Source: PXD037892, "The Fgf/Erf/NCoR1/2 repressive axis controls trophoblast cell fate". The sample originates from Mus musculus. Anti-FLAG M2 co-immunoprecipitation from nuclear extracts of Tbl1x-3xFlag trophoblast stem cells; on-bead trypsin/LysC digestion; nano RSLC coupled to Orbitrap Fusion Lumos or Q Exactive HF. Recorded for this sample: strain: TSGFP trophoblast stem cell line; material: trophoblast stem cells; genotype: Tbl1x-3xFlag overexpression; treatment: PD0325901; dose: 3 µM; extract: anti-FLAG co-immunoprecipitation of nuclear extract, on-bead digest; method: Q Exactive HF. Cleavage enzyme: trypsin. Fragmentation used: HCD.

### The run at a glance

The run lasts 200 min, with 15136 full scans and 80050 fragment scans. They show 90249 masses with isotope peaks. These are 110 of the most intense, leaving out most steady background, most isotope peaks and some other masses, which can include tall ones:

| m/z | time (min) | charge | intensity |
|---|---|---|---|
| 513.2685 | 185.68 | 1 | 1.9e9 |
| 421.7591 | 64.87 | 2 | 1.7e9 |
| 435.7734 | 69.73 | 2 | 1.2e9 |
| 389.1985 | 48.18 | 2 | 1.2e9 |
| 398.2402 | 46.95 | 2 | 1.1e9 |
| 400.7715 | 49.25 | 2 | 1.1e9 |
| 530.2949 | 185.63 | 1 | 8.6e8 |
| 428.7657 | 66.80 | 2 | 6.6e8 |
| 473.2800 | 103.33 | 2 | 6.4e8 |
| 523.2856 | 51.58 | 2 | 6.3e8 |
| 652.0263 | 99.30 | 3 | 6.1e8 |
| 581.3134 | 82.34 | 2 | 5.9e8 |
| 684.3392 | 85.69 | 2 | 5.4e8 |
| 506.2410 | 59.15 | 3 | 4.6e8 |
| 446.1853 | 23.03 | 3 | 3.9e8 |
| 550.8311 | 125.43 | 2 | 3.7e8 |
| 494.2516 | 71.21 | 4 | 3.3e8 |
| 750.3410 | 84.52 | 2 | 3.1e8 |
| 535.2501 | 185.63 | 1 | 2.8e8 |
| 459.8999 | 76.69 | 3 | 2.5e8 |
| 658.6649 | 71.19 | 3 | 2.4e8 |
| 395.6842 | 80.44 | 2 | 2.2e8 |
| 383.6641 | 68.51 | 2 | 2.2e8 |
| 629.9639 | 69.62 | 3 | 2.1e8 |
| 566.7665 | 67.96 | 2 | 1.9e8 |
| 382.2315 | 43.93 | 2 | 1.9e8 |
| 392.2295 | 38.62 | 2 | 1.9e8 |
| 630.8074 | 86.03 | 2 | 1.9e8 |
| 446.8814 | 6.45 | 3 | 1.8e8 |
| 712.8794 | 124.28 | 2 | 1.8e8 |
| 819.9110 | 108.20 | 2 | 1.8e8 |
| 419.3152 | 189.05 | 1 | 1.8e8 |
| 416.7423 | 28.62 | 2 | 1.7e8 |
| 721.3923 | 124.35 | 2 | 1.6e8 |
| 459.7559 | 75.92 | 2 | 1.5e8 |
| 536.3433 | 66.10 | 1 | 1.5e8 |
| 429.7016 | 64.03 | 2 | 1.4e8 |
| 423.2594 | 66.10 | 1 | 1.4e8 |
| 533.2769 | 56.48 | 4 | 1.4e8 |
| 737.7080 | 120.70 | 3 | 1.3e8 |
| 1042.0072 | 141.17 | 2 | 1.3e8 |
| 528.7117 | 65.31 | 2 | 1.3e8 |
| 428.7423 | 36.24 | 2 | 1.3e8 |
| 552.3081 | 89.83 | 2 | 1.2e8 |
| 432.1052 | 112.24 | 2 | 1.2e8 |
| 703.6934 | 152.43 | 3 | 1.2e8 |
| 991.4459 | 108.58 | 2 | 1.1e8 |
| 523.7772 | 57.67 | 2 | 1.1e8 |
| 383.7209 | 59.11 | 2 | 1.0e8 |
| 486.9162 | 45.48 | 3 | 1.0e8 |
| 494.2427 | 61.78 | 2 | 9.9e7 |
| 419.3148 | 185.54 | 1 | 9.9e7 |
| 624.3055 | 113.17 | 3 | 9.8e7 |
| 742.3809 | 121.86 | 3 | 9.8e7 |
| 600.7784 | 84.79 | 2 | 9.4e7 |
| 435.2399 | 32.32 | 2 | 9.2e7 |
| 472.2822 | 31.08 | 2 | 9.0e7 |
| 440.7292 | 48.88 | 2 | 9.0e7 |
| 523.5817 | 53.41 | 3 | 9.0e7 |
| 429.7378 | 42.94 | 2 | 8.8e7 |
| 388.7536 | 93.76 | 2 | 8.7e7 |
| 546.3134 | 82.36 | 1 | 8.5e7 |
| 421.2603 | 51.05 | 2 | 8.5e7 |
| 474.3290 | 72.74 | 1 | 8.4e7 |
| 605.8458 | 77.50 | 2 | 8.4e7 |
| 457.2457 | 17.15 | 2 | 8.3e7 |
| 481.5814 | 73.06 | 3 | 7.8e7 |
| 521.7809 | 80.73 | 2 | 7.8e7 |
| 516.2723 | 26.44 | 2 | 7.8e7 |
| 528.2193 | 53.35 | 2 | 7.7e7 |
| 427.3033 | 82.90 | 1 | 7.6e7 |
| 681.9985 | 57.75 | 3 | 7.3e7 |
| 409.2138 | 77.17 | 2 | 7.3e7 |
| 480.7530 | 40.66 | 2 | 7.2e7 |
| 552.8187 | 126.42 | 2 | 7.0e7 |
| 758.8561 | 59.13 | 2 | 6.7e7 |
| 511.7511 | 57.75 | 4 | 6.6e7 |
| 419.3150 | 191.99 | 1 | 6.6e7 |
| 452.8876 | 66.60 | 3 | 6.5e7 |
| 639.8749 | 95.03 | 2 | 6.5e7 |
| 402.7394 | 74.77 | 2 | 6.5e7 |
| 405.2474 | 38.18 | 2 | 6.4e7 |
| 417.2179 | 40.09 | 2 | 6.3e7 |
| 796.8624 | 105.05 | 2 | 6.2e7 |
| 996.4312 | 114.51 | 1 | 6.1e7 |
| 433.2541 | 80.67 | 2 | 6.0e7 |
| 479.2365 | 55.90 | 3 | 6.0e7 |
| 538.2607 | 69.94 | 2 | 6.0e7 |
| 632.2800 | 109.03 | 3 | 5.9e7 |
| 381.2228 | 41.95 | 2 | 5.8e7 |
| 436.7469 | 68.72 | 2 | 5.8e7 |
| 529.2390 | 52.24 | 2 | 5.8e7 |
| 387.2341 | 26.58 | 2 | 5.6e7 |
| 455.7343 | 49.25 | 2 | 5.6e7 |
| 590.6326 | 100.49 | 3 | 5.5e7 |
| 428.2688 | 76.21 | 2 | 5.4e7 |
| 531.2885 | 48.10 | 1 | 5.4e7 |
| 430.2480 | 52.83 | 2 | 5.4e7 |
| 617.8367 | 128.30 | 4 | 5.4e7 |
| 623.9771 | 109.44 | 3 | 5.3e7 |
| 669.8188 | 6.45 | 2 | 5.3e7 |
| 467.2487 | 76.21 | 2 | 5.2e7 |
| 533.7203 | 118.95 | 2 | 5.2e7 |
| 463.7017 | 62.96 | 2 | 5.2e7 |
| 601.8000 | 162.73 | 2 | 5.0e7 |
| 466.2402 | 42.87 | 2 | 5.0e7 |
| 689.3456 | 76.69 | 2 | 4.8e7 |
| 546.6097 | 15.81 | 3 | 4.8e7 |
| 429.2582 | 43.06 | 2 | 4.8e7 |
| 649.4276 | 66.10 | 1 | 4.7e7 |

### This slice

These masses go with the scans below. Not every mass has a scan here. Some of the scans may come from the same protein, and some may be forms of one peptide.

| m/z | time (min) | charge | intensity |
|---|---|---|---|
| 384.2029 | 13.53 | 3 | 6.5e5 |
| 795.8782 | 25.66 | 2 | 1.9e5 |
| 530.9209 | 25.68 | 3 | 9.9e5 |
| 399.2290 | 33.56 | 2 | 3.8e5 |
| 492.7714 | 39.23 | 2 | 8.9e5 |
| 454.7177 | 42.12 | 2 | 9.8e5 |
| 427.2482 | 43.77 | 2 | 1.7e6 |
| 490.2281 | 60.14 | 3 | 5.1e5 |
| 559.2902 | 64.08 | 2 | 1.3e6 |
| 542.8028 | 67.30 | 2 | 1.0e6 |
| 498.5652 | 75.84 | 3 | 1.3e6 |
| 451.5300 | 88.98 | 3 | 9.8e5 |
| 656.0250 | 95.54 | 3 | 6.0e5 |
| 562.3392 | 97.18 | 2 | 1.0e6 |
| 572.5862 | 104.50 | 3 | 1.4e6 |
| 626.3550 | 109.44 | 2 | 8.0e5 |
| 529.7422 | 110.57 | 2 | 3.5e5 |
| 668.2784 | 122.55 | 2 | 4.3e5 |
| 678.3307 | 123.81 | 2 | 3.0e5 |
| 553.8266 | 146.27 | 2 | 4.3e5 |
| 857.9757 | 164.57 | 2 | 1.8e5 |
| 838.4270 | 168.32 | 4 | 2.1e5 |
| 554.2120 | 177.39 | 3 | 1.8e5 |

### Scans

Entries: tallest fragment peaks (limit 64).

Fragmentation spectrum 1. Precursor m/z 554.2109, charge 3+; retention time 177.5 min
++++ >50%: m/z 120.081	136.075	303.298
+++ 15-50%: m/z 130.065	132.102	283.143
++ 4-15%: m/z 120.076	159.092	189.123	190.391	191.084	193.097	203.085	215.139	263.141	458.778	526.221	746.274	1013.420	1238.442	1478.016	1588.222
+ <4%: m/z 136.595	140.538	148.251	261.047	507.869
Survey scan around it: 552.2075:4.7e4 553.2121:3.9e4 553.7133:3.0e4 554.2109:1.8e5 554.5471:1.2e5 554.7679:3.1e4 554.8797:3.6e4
Sequences that fit: no reliable match

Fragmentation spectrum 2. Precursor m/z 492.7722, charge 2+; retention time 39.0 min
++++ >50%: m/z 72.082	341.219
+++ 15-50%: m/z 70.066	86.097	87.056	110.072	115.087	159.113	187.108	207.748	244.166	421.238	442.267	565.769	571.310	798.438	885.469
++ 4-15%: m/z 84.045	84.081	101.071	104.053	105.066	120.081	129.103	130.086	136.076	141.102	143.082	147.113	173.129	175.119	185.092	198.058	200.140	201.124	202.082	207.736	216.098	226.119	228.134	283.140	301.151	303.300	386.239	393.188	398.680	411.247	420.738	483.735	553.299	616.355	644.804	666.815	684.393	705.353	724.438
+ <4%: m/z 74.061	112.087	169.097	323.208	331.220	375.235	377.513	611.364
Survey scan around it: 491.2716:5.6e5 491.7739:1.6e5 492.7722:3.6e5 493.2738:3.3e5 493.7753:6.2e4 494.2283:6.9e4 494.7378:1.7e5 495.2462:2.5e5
Sequences that fit:
#1 VSNIETPPK, 0.99
Ions assigned:
- Imm-V, 72.082
- y3, 341.219
- Imm-P, 70.066
- a2, 159.113
- b2, 187.108
- y8, 885.469
- y7, 798.438
- y5, 571.310
- y4, 442.267
- Imm-N, 87.056
- y2, 244.166
- Imm-L/I, 86.097
- int. NI-CO, 200.140
- y1-H2O, 129.103
- y6, 684.393
- y1, 147.113
- Imm-K-NH3, 84.081
- int. SN, 202.082
- y5-H2O, 553.299
- int. NI, 228.134
- b3-H2O, 283.140
- b3, 301.151
- y1-NH3, 130.086
- Imm-E-H2O, 84.045
- Imm-T, 74.061
- y3-H2O, 323.208
- b2-H2O, 169.097

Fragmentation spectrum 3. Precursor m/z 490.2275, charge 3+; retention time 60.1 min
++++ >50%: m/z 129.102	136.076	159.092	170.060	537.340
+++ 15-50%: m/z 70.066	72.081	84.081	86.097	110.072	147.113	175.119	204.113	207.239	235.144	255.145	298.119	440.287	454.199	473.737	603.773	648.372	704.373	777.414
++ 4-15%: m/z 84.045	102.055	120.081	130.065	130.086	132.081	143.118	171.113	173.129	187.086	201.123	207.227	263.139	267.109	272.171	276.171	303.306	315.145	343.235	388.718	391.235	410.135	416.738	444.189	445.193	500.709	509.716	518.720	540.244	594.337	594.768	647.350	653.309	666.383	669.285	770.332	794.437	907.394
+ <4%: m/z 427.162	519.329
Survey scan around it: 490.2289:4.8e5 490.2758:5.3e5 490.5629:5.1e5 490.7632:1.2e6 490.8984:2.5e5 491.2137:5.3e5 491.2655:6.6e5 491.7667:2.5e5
Sequences that fit:
#1 YVGLEHTESYDR, 0.99
Ions assigned:
- Imm-Y, 136.076
- a2, 235.144
- Imm-L/I, 86.097
- y10^2, 603.773
- y1, 175.119
- Imm-H, 110.072
- y7^2, 454.199
- Imm-V, 72.081
- y7-H2O^2, 445.193
- y6, 770.332
- Imm-E, 102.055
- y10-H2O^2, 594.768
- y5, 669.285
- y8-H2O^2, 509.716
- Imm-E-H2O, 84.045
- y11^2, 653.309
- y4, 540.244
- y8^2, 518.720
- y7, 907.394
- b2, 263.139
Probable second peptide in the scan: WQEPPPVK, 2+, precursor 490.76. Ions: y1 147.113, b2 315.145, y3 343.235, y4 440.287, b3 444.189, y5 537.340, y6 666.383, y7 794.437

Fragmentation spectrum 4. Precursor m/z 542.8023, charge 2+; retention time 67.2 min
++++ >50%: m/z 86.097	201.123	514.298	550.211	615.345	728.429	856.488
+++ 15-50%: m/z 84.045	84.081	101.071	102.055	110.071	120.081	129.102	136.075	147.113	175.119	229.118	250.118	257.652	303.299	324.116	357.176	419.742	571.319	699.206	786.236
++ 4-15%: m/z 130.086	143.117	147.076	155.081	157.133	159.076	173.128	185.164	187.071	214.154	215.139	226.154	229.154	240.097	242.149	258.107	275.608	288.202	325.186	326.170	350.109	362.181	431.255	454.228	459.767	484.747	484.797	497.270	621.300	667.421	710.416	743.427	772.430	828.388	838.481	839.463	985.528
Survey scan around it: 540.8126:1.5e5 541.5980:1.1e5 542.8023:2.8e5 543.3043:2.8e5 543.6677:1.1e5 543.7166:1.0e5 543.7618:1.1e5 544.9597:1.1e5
Sequences that fit:
#1 VEQLTPIER, 0.99
Ions assigned:
- y4, 514.298
- y5, 615.345
- a2, 201.123
- y6, 728.429
- y7, 856.488
- Imm-L/I, 86.097
- Imm-Q, 101.071
- b2, 229.118
- b3, 357.176
- y1, 175.119
- y7-H2O^2, 419.742
- Imm-E-H2O, 84.045
- Imm-E, 102.055
- y4^2, 257.652
- y7-NH3, 839.463
- int. EQ-H2O, 240.097
- int. QL-CO, 214.154
- int. LT, 215.139
- int. EQ, 258.107
- y6-H2O, 710.416
- y7-H2O, 838.481
- int. QL, 242.149
- y8, 985.528
- y4-NH3, 497.270

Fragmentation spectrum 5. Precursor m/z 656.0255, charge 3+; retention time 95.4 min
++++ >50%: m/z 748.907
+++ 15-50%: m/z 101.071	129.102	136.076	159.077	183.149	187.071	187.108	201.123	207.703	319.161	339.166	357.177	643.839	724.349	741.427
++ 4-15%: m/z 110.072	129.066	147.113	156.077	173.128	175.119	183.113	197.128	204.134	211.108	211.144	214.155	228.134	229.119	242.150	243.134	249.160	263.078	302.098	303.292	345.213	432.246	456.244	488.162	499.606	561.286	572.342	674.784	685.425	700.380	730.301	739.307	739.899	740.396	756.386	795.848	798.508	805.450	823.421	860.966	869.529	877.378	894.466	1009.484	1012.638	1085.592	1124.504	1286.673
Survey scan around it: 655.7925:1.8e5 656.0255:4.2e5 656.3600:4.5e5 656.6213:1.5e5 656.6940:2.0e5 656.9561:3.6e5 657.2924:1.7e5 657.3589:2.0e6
Sequences that fit:
#1 EVQIPISNSEKPQELVR, 0.99
Ions assigned:
- y13^2, 748.907
- b3-H2O, 339.166
- y11^2, 643.839
- y6, 741.427
- a2, 201.123
- Imm-Q, 101.071
- b3, 357.177
- int. IP-CO, 183.149
- y13-NH3^2, 740.396
- b2-H2O, 211.108
- y1, 175.119
- y14^2, 805.450
- int. QI-CO, 214.155
- int. IP, 211.144
- y11, 1286.673
- y7, 869.529
- y12^2, 700.380
- int. VQ, 228.134
- b2, 229.119
- int. QI, 242.150
- y13-H2O^2, 739.899
- y9, 1085.592
- int. EL, 243.134
- y15-NH3^2, 860.966

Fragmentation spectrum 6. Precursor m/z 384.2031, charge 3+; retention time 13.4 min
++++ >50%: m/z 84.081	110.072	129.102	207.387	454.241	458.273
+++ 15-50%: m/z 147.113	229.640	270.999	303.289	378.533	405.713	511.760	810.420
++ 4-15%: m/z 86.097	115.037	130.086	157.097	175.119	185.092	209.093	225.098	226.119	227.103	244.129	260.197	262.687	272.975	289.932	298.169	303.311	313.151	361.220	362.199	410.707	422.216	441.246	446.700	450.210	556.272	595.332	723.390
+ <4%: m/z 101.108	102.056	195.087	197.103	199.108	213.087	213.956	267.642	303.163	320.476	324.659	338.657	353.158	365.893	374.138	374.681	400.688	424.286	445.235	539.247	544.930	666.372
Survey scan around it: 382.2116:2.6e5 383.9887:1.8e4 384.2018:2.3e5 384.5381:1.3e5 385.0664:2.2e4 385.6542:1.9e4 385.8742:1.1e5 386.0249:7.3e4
Sequences that fit:
#1 QQVEAHPVSR, 0.98
Ions assigned:
- y4, 458.273
- Imm-H, 110.072
- y4^2, 229.640
- y1, 175.119
- b5, 556.272
- y5^2, 298.169
- y5, 595.332
- y3, 361.220
- y4-NH3, 441.246
- y6, 666.372
- b8^2, 445.235
- b5-NH3, 539.247
- b6-NH3^2, 338.657
- Imm-E, 102.056

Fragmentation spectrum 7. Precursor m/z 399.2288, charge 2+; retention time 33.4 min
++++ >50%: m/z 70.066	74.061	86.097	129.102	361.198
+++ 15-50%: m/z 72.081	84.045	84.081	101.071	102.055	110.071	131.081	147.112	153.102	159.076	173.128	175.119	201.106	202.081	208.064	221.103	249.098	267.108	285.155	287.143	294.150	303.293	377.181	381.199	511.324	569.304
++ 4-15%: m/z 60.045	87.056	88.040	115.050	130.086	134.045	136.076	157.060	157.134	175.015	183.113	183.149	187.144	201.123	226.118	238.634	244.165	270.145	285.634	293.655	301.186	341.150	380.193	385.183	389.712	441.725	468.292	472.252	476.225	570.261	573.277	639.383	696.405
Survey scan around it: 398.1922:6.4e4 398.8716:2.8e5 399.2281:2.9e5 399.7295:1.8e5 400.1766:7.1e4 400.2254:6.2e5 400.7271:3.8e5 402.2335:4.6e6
Sequences that fit:
#1 TGQLPGPK, 0.99
Ions assigned:
- Imm-L/I, 86.097
- Imm-P, 70.066
- a1, 74.061
- y1-H2O, 129.102
- b2, 159.076
- Imm-Q, 101.071
- Imm-K-NH3, 84.081
- Imm-Q-NH3, 84.045
- y5, 511.324
- a2, 131.081
- y1, 147.112
- y2, 244.165
- y3, 301.186
- y7, 696.405
- y1-NH3, 130.086
- y6, 639.383

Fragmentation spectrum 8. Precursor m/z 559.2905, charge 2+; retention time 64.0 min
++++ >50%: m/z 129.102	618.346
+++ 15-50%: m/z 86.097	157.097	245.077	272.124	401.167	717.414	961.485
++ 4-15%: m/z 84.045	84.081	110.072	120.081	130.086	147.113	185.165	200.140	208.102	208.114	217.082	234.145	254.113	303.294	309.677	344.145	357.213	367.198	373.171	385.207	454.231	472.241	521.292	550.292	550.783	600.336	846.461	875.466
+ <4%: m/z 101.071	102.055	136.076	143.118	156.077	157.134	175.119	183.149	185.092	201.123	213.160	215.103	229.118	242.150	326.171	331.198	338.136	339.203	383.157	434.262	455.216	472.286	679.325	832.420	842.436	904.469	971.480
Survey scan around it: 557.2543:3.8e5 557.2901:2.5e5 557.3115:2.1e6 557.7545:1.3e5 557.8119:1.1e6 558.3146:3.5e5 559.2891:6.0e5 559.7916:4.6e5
Sequences that fit:
#1 GVDEVPSSISK, 0.99
Ions assigned:
- y6, 618.346
- a2, 129.102
- int. DE, 245.077
- b2, 157.097
- y9, 961.485
- Imm-L/I, 86.097
- b3, 272.124
- y7, 717.414
- b4, 401.167
- y1, 147.113
- y2, 234.145
- int. VDE, 344.145
- Imm-K-NH3, 84.081
- y9-H2O^2, 472.241
- y8, 846.461
- a4, 373.171
- y1-NH3, 130.086
- precursor-NH3^2, 550.783
- int. DE-CO, 217.082
- Imm-E-H2O, 84.045
- b3-H2O, 254.113
- int. PSSI, 385.207
- y6-H2O, 600.336
- y6^2, 309.677
- y5, 521.292
- b4-H2O, 383.157
- int. EV, 229.118
- Imm-E, 102.055
- int. PS, 185.092
- int. VD, 215.103
- y4, 434.262
- int. SI, 201.123
- int. EVP, 326.171

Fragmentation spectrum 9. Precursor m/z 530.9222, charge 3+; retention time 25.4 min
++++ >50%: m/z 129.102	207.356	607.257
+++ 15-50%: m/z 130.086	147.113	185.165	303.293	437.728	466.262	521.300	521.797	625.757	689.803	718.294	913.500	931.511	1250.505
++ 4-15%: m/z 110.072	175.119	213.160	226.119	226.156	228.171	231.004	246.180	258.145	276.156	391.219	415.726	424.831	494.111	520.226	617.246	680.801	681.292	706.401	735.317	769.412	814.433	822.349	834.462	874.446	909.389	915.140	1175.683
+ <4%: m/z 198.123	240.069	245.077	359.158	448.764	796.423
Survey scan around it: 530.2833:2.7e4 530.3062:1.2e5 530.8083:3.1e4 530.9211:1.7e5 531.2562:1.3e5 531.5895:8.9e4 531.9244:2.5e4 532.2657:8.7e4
Sequences that fit:
#1 IVKPEDSSQSDEEK, 0.99
Ions assigned:
- y1-H2O, 129.102
- y5, 607.257
- a2, 185.165
- y12^2, 689.803
- y1, 147.113
- y11, 1250.505
- y11^2, 625.757
- y6-NH3, 718.294
- y1-NH3, 130.086
- y6, 735.317
- b2, 213.160
- int. KP, 226.156
- int. VK, 228.171
- y7, 822.349
- y2, 276.156
- y8, 909.389
- y12-NH3^2, 681.292
- y4, 520.226
- b7, 769.412
- y2-H2O, 258.145
- y11-NH3^2, 617.246
- y12-H2O^2, 680.801
- int. ED, 245.077
- y6-H2O^2, 359.158

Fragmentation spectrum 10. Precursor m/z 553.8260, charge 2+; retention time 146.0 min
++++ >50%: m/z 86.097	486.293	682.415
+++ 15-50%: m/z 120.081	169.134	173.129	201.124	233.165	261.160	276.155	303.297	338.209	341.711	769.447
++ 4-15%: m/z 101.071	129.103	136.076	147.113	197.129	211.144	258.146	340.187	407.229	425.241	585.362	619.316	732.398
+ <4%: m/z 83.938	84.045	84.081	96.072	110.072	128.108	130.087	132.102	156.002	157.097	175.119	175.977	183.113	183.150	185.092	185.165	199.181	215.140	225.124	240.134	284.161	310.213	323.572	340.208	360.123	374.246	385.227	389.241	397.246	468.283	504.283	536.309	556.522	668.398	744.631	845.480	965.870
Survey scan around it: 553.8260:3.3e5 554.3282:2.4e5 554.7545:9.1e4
Sequences that fit:
#1 [Gln->pyro-Glu]-QLLSPVPIEK, 0.99
Ions assigned:
- Imm-L/I, 86.097
- y4, 486.293
- y6, 682.415
- y6^2, 341.711
- y7, 769.447
- int. LS, 201.124
- y2, 276.155
- b3, 338.209
- int. LS-CO, 173.129
- b4, 425.241
- a2, 197.129
- int. PIE, 340.187
- y1, 147.113
- int. PI, 211.144
- b4-H2O, 407.229
- Imm-Q, 101.071
- y2-H2O, 258.146
- y1-H2O, 129.103
- y5, 585.362
- Imm-K-NH3, 84.081
- y7^2, 385.227
- a3, 310.213
- int. PI-CO, 183.150
- a4, 397.246
- b5-H2O, 504.283
- a1, 84.045
- int. PVPIE, 536.309
- int. LS-H2O, 183.113
- y1-NH3, 130.087
- int. SPV, 284.161
- y4-H2O, 468.283
- int. SP, 185.092
- y3, 389.241
- int. SP-CO, 157.097
- b2, 225.124

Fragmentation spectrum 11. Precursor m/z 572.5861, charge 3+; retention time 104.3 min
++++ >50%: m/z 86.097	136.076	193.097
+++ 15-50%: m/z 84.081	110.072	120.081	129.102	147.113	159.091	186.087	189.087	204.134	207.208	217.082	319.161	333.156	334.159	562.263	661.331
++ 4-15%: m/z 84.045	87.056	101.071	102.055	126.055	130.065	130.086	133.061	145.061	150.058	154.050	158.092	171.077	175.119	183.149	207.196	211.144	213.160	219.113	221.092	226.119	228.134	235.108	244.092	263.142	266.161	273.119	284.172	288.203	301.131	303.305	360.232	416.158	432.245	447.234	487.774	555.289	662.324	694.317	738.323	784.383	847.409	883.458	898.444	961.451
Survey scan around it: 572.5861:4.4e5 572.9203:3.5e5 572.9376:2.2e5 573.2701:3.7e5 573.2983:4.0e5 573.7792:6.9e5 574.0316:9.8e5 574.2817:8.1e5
Sequences that fit:
#1 GYSGQDFNWVDYHK, 0.99
Ions assigned:
- a2, 193.097
- Imm-Y, 136.076
- Imm-F, 120.081
- y1-H2O, 129.102
- Imm-W, 159.091
- y4, 562.263
- Imm-K-NH3, 84.081
- Imm-H, 110.072
- y5, 661.331
- y1, 147.113
- Imm-Q, 101.071
- b2, 221.092
- y2, 284.172
- y3, 447.234
- y6, 847.409
- Imm-Q-NH3, 84.045
- y7, 961.451
- y1-NH3, 130.086
- Imm-N, 87.056
- y2-H2O, 266.161
- int. DYH, 416.158
- y4-NH3^2, 273.119

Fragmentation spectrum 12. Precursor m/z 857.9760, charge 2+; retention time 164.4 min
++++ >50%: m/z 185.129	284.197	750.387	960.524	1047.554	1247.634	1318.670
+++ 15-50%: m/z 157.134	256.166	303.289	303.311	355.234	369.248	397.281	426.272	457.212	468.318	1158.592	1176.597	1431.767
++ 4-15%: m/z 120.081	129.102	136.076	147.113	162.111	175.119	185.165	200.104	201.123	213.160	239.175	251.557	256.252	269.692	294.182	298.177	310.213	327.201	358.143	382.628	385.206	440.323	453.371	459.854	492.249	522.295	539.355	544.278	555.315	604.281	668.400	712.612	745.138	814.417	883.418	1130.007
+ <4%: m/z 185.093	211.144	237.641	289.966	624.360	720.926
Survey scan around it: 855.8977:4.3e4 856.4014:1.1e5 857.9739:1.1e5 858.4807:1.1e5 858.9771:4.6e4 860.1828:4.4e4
Sequences that fit:
#1 ALVLAAESPLPMEVFK, 0.99
Ions assigned:
- y6, 750.387
- b3, 284.197
- y8, 960.524
- y11, 1247.634
- y9, 1047.554
- y12, 1318.670
- b2, 185.129
- y10, 1176.597
- int. VLAA, 355.234
- y13, 1431.767
- b4, 397.281
- b5, 468.318
- a2, 157.134
- int. LAA, 256.166
- y10-H2O, 1158.592
- int. PMEV, 457.212
- a5, 440.323
- int. PME, 358.143
- y1-H2O, 129.102
- int. LV, 213.160
- Imm-F, 120.081
- b7, 668.400
- b6, 539.355
- y1, 147.113
- y2, 294.182
- int. PMEVF, 604.281
- int. SPL, 298.177
- y4, 522.295
- int. LV-CO, 185.165
- int. LAAE, 385.206
- int. PL, 211.144
- int. SP, 185.093

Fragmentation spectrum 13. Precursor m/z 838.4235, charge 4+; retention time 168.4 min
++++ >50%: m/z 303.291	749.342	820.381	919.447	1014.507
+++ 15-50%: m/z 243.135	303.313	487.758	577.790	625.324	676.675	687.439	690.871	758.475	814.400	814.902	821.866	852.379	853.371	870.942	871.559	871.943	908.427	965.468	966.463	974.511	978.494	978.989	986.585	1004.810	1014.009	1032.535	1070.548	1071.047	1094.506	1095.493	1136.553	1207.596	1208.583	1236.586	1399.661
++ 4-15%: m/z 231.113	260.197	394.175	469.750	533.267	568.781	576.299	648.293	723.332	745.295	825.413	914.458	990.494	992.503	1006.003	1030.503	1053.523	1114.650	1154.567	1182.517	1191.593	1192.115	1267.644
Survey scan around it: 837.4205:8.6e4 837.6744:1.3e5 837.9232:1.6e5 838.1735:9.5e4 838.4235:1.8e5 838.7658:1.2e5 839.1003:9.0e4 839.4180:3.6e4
Sequences that fit: unassigned

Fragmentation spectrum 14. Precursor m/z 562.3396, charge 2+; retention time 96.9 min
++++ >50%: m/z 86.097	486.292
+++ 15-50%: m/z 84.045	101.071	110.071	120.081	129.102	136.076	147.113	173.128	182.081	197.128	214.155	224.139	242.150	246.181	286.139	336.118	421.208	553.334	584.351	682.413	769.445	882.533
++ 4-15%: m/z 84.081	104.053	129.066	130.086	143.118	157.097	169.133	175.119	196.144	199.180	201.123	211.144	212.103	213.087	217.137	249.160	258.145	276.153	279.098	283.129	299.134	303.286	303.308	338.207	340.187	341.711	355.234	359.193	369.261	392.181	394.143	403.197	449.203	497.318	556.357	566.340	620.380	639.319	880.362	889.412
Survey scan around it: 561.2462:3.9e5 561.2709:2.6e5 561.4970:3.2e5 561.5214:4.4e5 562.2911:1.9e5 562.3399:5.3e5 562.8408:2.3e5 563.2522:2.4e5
Against scan 10, this peptide measures about 17.03 Da heavier. The peaks in common include scan 10's y1, y2, y4, y6, y6^2 and y7. Shifted by that mass: scan 10's b2 to 242.150, b3 to 355.234.
Sequences that fit:
#1 QLLSPVPIEK, 0.99
Ions assigned:
- Imm-L/I, 86.097
- y4, 486.292
- y6, 682.413
- a2, 214.155
- y7, 769.445
- precursor-H2O^2, 553.334
- int. PV, 197.128
- y1, 147.113
- a1, 101.071
- int. LS-CO, 173.128
- Imm-E-H2O, 84.045
- y1-H2O, 129.102
- y8, 882.533
- b2, 242.150
- b2-H2O, 224.139
- int. LS, 201.123
- y2-H2O, 258.145
- Imm-K-NH3, 84.081
- y1-NH3, 130.086
- int. PV-CO, 169.133
- y6^2, 341.711
- y2, 276.153
- b6-H2O, 620.380
- int. PI, 211.144
- b3-NH3, 338.207
- int. PIE, 340.187
- b3, 355.234

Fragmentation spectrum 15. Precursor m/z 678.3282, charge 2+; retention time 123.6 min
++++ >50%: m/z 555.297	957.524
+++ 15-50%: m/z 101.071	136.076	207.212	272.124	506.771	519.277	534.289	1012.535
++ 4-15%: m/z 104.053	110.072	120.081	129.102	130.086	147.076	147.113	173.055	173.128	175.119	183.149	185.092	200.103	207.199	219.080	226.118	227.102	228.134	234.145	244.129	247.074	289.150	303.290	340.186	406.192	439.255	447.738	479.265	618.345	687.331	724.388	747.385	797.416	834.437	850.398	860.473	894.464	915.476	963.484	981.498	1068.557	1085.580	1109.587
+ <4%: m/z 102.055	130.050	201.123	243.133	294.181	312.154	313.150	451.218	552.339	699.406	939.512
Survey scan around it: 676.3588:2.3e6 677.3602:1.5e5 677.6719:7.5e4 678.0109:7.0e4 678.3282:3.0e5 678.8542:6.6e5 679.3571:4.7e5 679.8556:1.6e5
Sequences that fit:
#1 MDPPSELYYLK, 0.98
Ions assigned:
- y9^2, 555.297
- y8, 1012.535
- y8^2, 506.771
- Imm-Y, 136.076
- y1, 147.113
- y1-H2O, 129.102
- y9, 1109.587
- y1-NH3, 130.086
- b2, 247.074
- Imm-M, 104.053
- y7, 915.476
- a2, 219.080
- int. PPSELY, 687.331
- Imm-E, 102.055
- y5, 699.406
Probable second peptide in the scan: DGVQPLEVLGDSK, 2+, precursor 678.85. Ions: b2 173.055, y2 234.145, b3 272.124, y4 406.192, y5 519.277, y6 618.345, y7 747.385, y8 860.473, y9 957.524, y10 1085.580

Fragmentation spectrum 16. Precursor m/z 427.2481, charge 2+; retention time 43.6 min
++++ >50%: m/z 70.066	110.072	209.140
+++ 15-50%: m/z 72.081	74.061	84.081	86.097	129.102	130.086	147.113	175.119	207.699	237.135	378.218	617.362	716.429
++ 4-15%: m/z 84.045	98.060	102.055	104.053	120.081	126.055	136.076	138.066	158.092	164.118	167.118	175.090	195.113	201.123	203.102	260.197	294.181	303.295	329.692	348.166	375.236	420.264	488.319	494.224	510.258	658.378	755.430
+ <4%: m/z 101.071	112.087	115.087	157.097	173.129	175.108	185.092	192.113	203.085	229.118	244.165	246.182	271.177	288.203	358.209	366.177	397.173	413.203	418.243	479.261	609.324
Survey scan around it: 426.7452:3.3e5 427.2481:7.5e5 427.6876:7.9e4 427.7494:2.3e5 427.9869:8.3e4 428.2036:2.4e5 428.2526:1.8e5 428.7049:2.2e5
Sequences that fit:
#1 HVEISIR, 0.99
Ions assigned:
- Imm-H, 110.072
- a2, 209.140
- y5, 617.362
- b2, 237.135
- Imm-L/I, 86.097
- y1, 175.119
- y6, 716.429
- Imm-V, 72.081
- y4, 488.319
- Imm-E-H2O, 84.045
- Imm-E, 102.055
- b3-H2O, 348.166
- int. IS, 201.123
- y3, 375.236
- y1-NH3, 158.092
- b3, 366.177
- int. IS-CO, 173.129
- int. VE, 229.118
- y2-NH3, 271.177
- Imm-R-NH3, 112.087
- y3-NH3, 358.209
- precursor-H2O^2, 418.243
- b4, 479.261
- y2, 288.203

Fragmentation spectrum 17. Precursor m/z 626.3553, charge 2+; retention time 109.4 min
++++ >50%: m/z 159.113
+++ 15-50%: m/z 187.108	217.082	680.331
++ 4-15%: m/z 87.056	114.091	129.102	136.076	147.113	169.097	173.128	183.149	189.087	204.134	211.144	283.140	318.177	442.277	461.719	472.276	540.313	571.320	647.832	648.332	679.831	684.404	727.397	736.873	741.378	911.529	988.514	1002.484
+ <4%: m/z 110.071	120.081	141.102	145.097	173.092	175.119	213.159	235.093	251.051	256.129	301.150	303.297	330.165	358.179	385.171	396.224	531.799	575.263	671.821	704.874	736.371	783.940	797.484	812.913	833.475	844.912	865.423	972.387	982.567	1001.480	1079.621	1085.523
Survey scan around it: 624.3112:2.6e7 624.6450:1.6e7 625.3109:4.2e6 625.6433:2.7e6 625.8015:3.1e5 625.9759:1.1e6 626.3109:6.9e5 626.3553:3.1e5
Sequences that fit:
#1 TAPANLLEGPLR, 0.90
Ions assigned:
- y10^2, 540.313
- y6, 684.404
- y5, 571.320
- y8, 911.529
- Imm-N, 87.056
- y4, 442.277
- y10, 1079.621
- a2, 145.097
- y1, 175.119
- y9, 982.567
- b2, 173.092
- y7, 797.484
- y10-NH3^2, 531.799

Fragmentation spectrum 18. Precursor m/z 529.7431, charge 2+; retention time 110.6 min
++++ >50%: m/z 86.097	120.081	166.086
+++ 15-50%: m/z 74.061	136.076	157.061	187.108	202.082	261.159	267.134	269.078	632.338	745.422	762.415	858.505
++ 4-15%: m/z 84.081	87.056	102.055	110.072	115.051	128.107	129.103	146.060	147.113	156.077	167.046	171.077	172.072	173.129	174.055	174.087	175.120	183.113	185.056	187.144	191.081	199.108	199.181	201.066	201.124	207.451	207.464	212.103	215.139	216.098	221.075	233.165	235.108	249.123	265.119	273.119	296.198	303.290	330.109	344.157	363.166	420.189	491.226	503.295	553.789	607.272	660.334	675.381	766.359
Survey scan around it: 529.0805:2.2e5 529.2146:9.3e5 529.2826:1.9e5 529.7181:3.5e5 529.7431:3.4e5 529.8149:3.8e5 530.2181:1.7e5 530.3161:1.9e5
Sequences that fit:
#1 C[Methylthio]FSGPFLNK, 0.95
Ions assigned:
- Imm-F, 120.081
- Imm-L/I, 86.097
- a2, 269.078
- y7, 762.415
- y2, 261.159
- y1-H2O, 129.103
- y1, 147.113
- y4-H2O, 503.295
- Imm-K-NH3, 84.081
- Imm-N, 87.056
- y6, 675.381

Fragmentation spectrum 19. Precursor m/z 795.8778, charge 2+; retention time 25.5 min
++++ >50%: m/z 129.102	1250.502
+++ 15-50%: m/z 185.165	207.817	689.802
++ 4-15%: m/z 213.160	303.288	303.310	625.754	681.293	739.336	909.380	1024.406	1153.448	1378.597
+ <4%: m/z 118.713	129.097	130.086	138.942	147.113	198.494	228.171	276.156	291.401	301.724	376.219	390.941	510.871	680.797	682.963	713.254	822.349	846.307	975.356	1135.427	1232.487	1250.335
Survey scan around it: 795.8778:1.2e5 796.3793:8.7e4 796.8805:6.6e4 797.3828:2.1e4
The same neutral mass as scan 9, in a different charge state and at about the same time. Shared peaks include that scan's b2, y1, y2, y7, y8, y11, y11^2 and y12^2.
Sequences that fit:
#1 IVKPEDSSQSDEEK, 0.99
Ions assigned:
- y11, 1250.502
- y1-H2O, 129.102
- y12^2, 689.802
- a2, 185.165
- y11^2, 625.754
- y12, 1378.597
- b2, 213.160
- y12-NH3^2, 681.293
- y8, 909.380
- y9, 1024.406
- y10, 1153.448
- y13^2, 739.336
- y11-H2O, 1232.487
- y12-H2O^2, 680.797
- y7, 822.349
- int. VK, 228.171
- y2, 276.156
- y1, 147.113
- y1-NH3, 130.086

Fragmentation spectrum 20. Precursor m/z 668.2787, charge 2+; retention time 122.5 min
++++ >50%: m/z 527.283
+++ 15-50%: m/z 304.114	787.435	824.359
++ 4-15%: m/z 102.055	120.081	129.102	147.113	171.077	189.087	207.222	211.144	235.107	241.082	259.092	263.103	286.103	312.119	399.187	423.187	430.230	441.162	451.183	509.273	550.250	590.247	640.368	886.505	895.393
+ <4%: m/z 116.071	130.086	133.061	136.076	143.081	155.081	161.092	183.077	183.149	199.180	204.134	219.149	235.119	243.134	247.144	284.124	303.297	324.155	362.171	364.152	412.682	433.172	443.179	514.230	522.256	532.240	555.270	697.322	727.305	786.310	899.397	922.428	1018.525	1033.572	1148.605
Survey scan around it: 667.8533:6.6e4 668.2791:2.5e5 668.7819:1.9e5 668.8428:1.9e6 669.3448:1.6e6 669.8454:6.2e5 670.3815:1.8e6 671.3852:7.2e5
Sequences that fit:
#1 [Gln->pyro-Glu]-QAEEAPHFC[Methylthio]FK, 0.99
Ions assigned:
- y6, 824.359
- Imm-F, 120.081
- b3, 312.119
- Imm-E, 102.055
- y4, 590.247
- y1, 147.113
- y1-H2O, 129.102
- y7, 895.393
- b4, 441.162
- b2, 183.077
- y6^2, 412.682
- y1-NH3, 130.086
- y5, 727.305
- a2, 155.081
- a3, 284.124
- y3, 443.179
Probable second peptide in the scan: STDFVFIPPEGK, 2+, precursor 668.85. Ions: b2 189.087, y2 204.134, b3 304.114, y4 430.230, b4 451.183, y5 527.283, b5 550.250, y6 640.368, b6 697.322, y7 787.435, y8 886.505, y9 1033.572, y10 1148.605

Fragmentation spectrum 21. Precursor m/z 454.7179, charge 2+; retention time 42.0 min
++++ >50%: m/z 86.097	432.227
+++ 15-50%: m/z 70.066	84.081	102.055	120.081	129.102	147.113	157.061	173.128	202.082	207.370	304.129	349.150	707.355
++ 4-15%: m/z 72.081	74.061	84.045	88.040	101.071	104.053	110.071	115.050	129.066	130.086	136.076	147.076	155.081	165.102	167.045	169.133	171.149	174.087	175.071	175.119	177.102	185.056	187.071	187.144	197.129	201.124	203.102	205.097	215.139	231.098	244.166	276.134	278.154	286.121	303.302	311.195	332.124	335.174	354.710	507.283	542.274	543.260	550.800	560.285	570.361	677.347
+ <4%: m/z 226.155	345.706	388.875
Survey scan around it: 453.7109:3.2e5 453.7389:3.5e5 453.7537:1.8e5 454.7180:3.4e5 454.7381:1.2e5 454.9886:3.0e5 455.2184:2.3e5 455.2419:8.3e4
Sequences that fit:
#1 SNFQPGMK, 0.99
Ions assigned:
- y4, 432.227
- b2, 202.082
- y1-H2O, 129.102
- Imm-F, 120.081
- b3, 349.150
- y1, 147.113
- Imm-P, 70.066
- Imm-K-NH3, 84.081
- y6, 707.355
- b2-NH3, 185.056
- Imm-Q-NH3, 84.045
- y5-NH3, 543.260
- int. PGM, 286.121
- y1-NH3, 130.086
- Imm-Q, 101.071
- a2, 174.087
- b3-NH3, 332.124
- y3, 335.174
- y5, 560.285
- y2, 278.154
- Imm-M, 104.053

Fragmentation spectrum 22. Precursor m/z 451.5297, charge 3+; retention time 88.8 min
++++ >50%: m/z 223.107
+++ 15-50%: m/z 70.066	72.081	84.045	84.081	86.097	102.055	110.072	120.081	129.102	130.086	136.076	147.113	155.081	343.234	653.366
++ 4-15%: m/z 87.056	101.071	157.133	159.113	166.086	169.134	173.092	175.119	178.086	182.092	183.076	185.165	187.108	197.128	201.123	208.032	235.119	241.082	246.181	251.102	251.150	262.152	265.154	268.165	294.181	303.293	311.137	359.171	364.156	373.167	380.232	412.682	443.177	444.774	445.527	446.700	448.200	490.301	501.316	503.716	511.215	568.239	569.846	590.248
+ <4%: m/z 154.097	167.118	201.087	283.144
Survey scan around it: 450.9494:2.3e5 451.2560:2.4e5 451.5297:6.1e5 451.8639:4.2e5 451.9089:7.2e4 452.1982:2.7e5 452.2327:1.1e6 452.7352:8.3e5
Compared with scan 20, the neutral mass is about 17.02 Da heavier. The peaks in common include scan 20's y1, y3, y4 and y6^2.
Sequences that fit:
#1 QAEEAPHFC[Methylthio]FK, 0.99
Ions assigned:
- y1, 147.113
- y1-H2O, 129.102
- Imm-F, 120.081
- Imm-P, 70.066
- Imm-K-NH3, 84.081
- Imm-H, 110.072
- Imm-E, 102.055
- y1-NH3, 130.086
- Imm-E-H2O, 84.045
- b7-H2O^2, 373.167
- y6^2, 412.682
- precursor-H2O^3, 445.527
- y5^2, 364.156
- y4, 590.248
- b2-NH3, 183.076
- b3-H2O, 311.137
- b8-H2O^2, 446.700
- b5-H2O, 511.215
- y2, 294.181
- y8-H2O^2, 503.716
- b2-H2O, 182.092
- a1, 101.071
- y3, 443.177
- y9-H2O^2, 568.239
- y7^2, 448.200

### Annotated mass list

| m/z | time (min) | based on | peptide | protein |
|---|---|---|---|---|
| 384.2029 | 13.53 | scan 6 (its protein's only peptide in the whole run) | QQVEAHPVSR | Smim19 (rests on one peptide) |
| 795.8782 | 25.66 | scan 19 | IVKPEDSSQSDEEK | Sfmbt2 |
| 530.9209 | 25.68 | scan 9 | IVKPEDSSQSDEEK | Sfmbt2 |
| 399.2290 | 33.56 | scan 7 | TGQLPGPK | Srcap |
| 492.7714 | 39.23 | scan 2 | VSNIETPPK | Sfmbt2 |
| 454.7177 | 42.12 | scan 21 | SNFQPGMK | Sfmbt2 |
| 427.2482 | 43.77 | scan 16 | HVEISIR | Sfmbt2 |
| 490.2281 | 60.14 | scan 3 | YVGLEHTESYDR | Sfmbt2 |
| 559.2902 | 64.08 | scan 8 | GVDEVPSSISK | Srcap |
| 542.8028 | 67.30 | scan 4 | VEQLTPIER | Srcap |
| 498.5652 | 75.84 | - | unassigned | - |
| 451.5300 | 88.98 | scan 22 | QAEEAPHFC[Methylthio]FK | Sfmbt2 |
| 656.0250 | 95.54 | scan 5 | EVQIPISNSEKPQELVR | Srcap |
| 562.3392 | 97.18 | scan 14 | QLLSPVPIEK | Sfmbt2 |
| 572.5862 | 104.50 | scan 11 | GYSGQDFNWVDYHK | Sfmbt2 |
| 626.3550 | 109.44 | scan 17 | TAPANLLEGPLR | Sfmbt2 |
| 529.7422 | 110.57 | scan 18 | C[Methylthio]FSGPFLNK | Sfmbt2 |
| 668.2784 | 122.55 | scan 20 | [Gln->pyro-Glu]-QAEEAPHFC[Methylthio]FK | Sfmbt2 |
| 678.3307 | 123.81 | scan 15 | MDPPSELYYLK | a variant or close relative of Sfmbt2 |
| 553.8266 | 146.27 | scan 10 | [Gln->pyro-Glu]-QLLSPVPIEK | Sfmbt2 |
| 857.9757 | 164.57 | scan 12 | ALVLAAESPLPMEVFK | Sfmbt2 |
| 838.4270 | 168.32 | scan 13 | unassigned | - |
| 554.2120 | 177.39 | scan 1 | unassigned | - |

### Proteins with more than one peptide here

- Scans 2, 3, 9, 10, 11, 12, 14, 15, 16, 17, 18, 19, 20, 21 and 22: 12 peptides of Scm-like with four MBT domains protein 2 (Sfmbt2, Q5DTW2) or of its close relatives.
- Scans 4, 5, 7 and 8: 4 peptides of Snf2-related CREBBP activator protein (Srcap, A0A087WQ44). These scans cover residues 2308-2316, 2725-2741, 2784-2791 and 2921-2931 of its 3271 residues.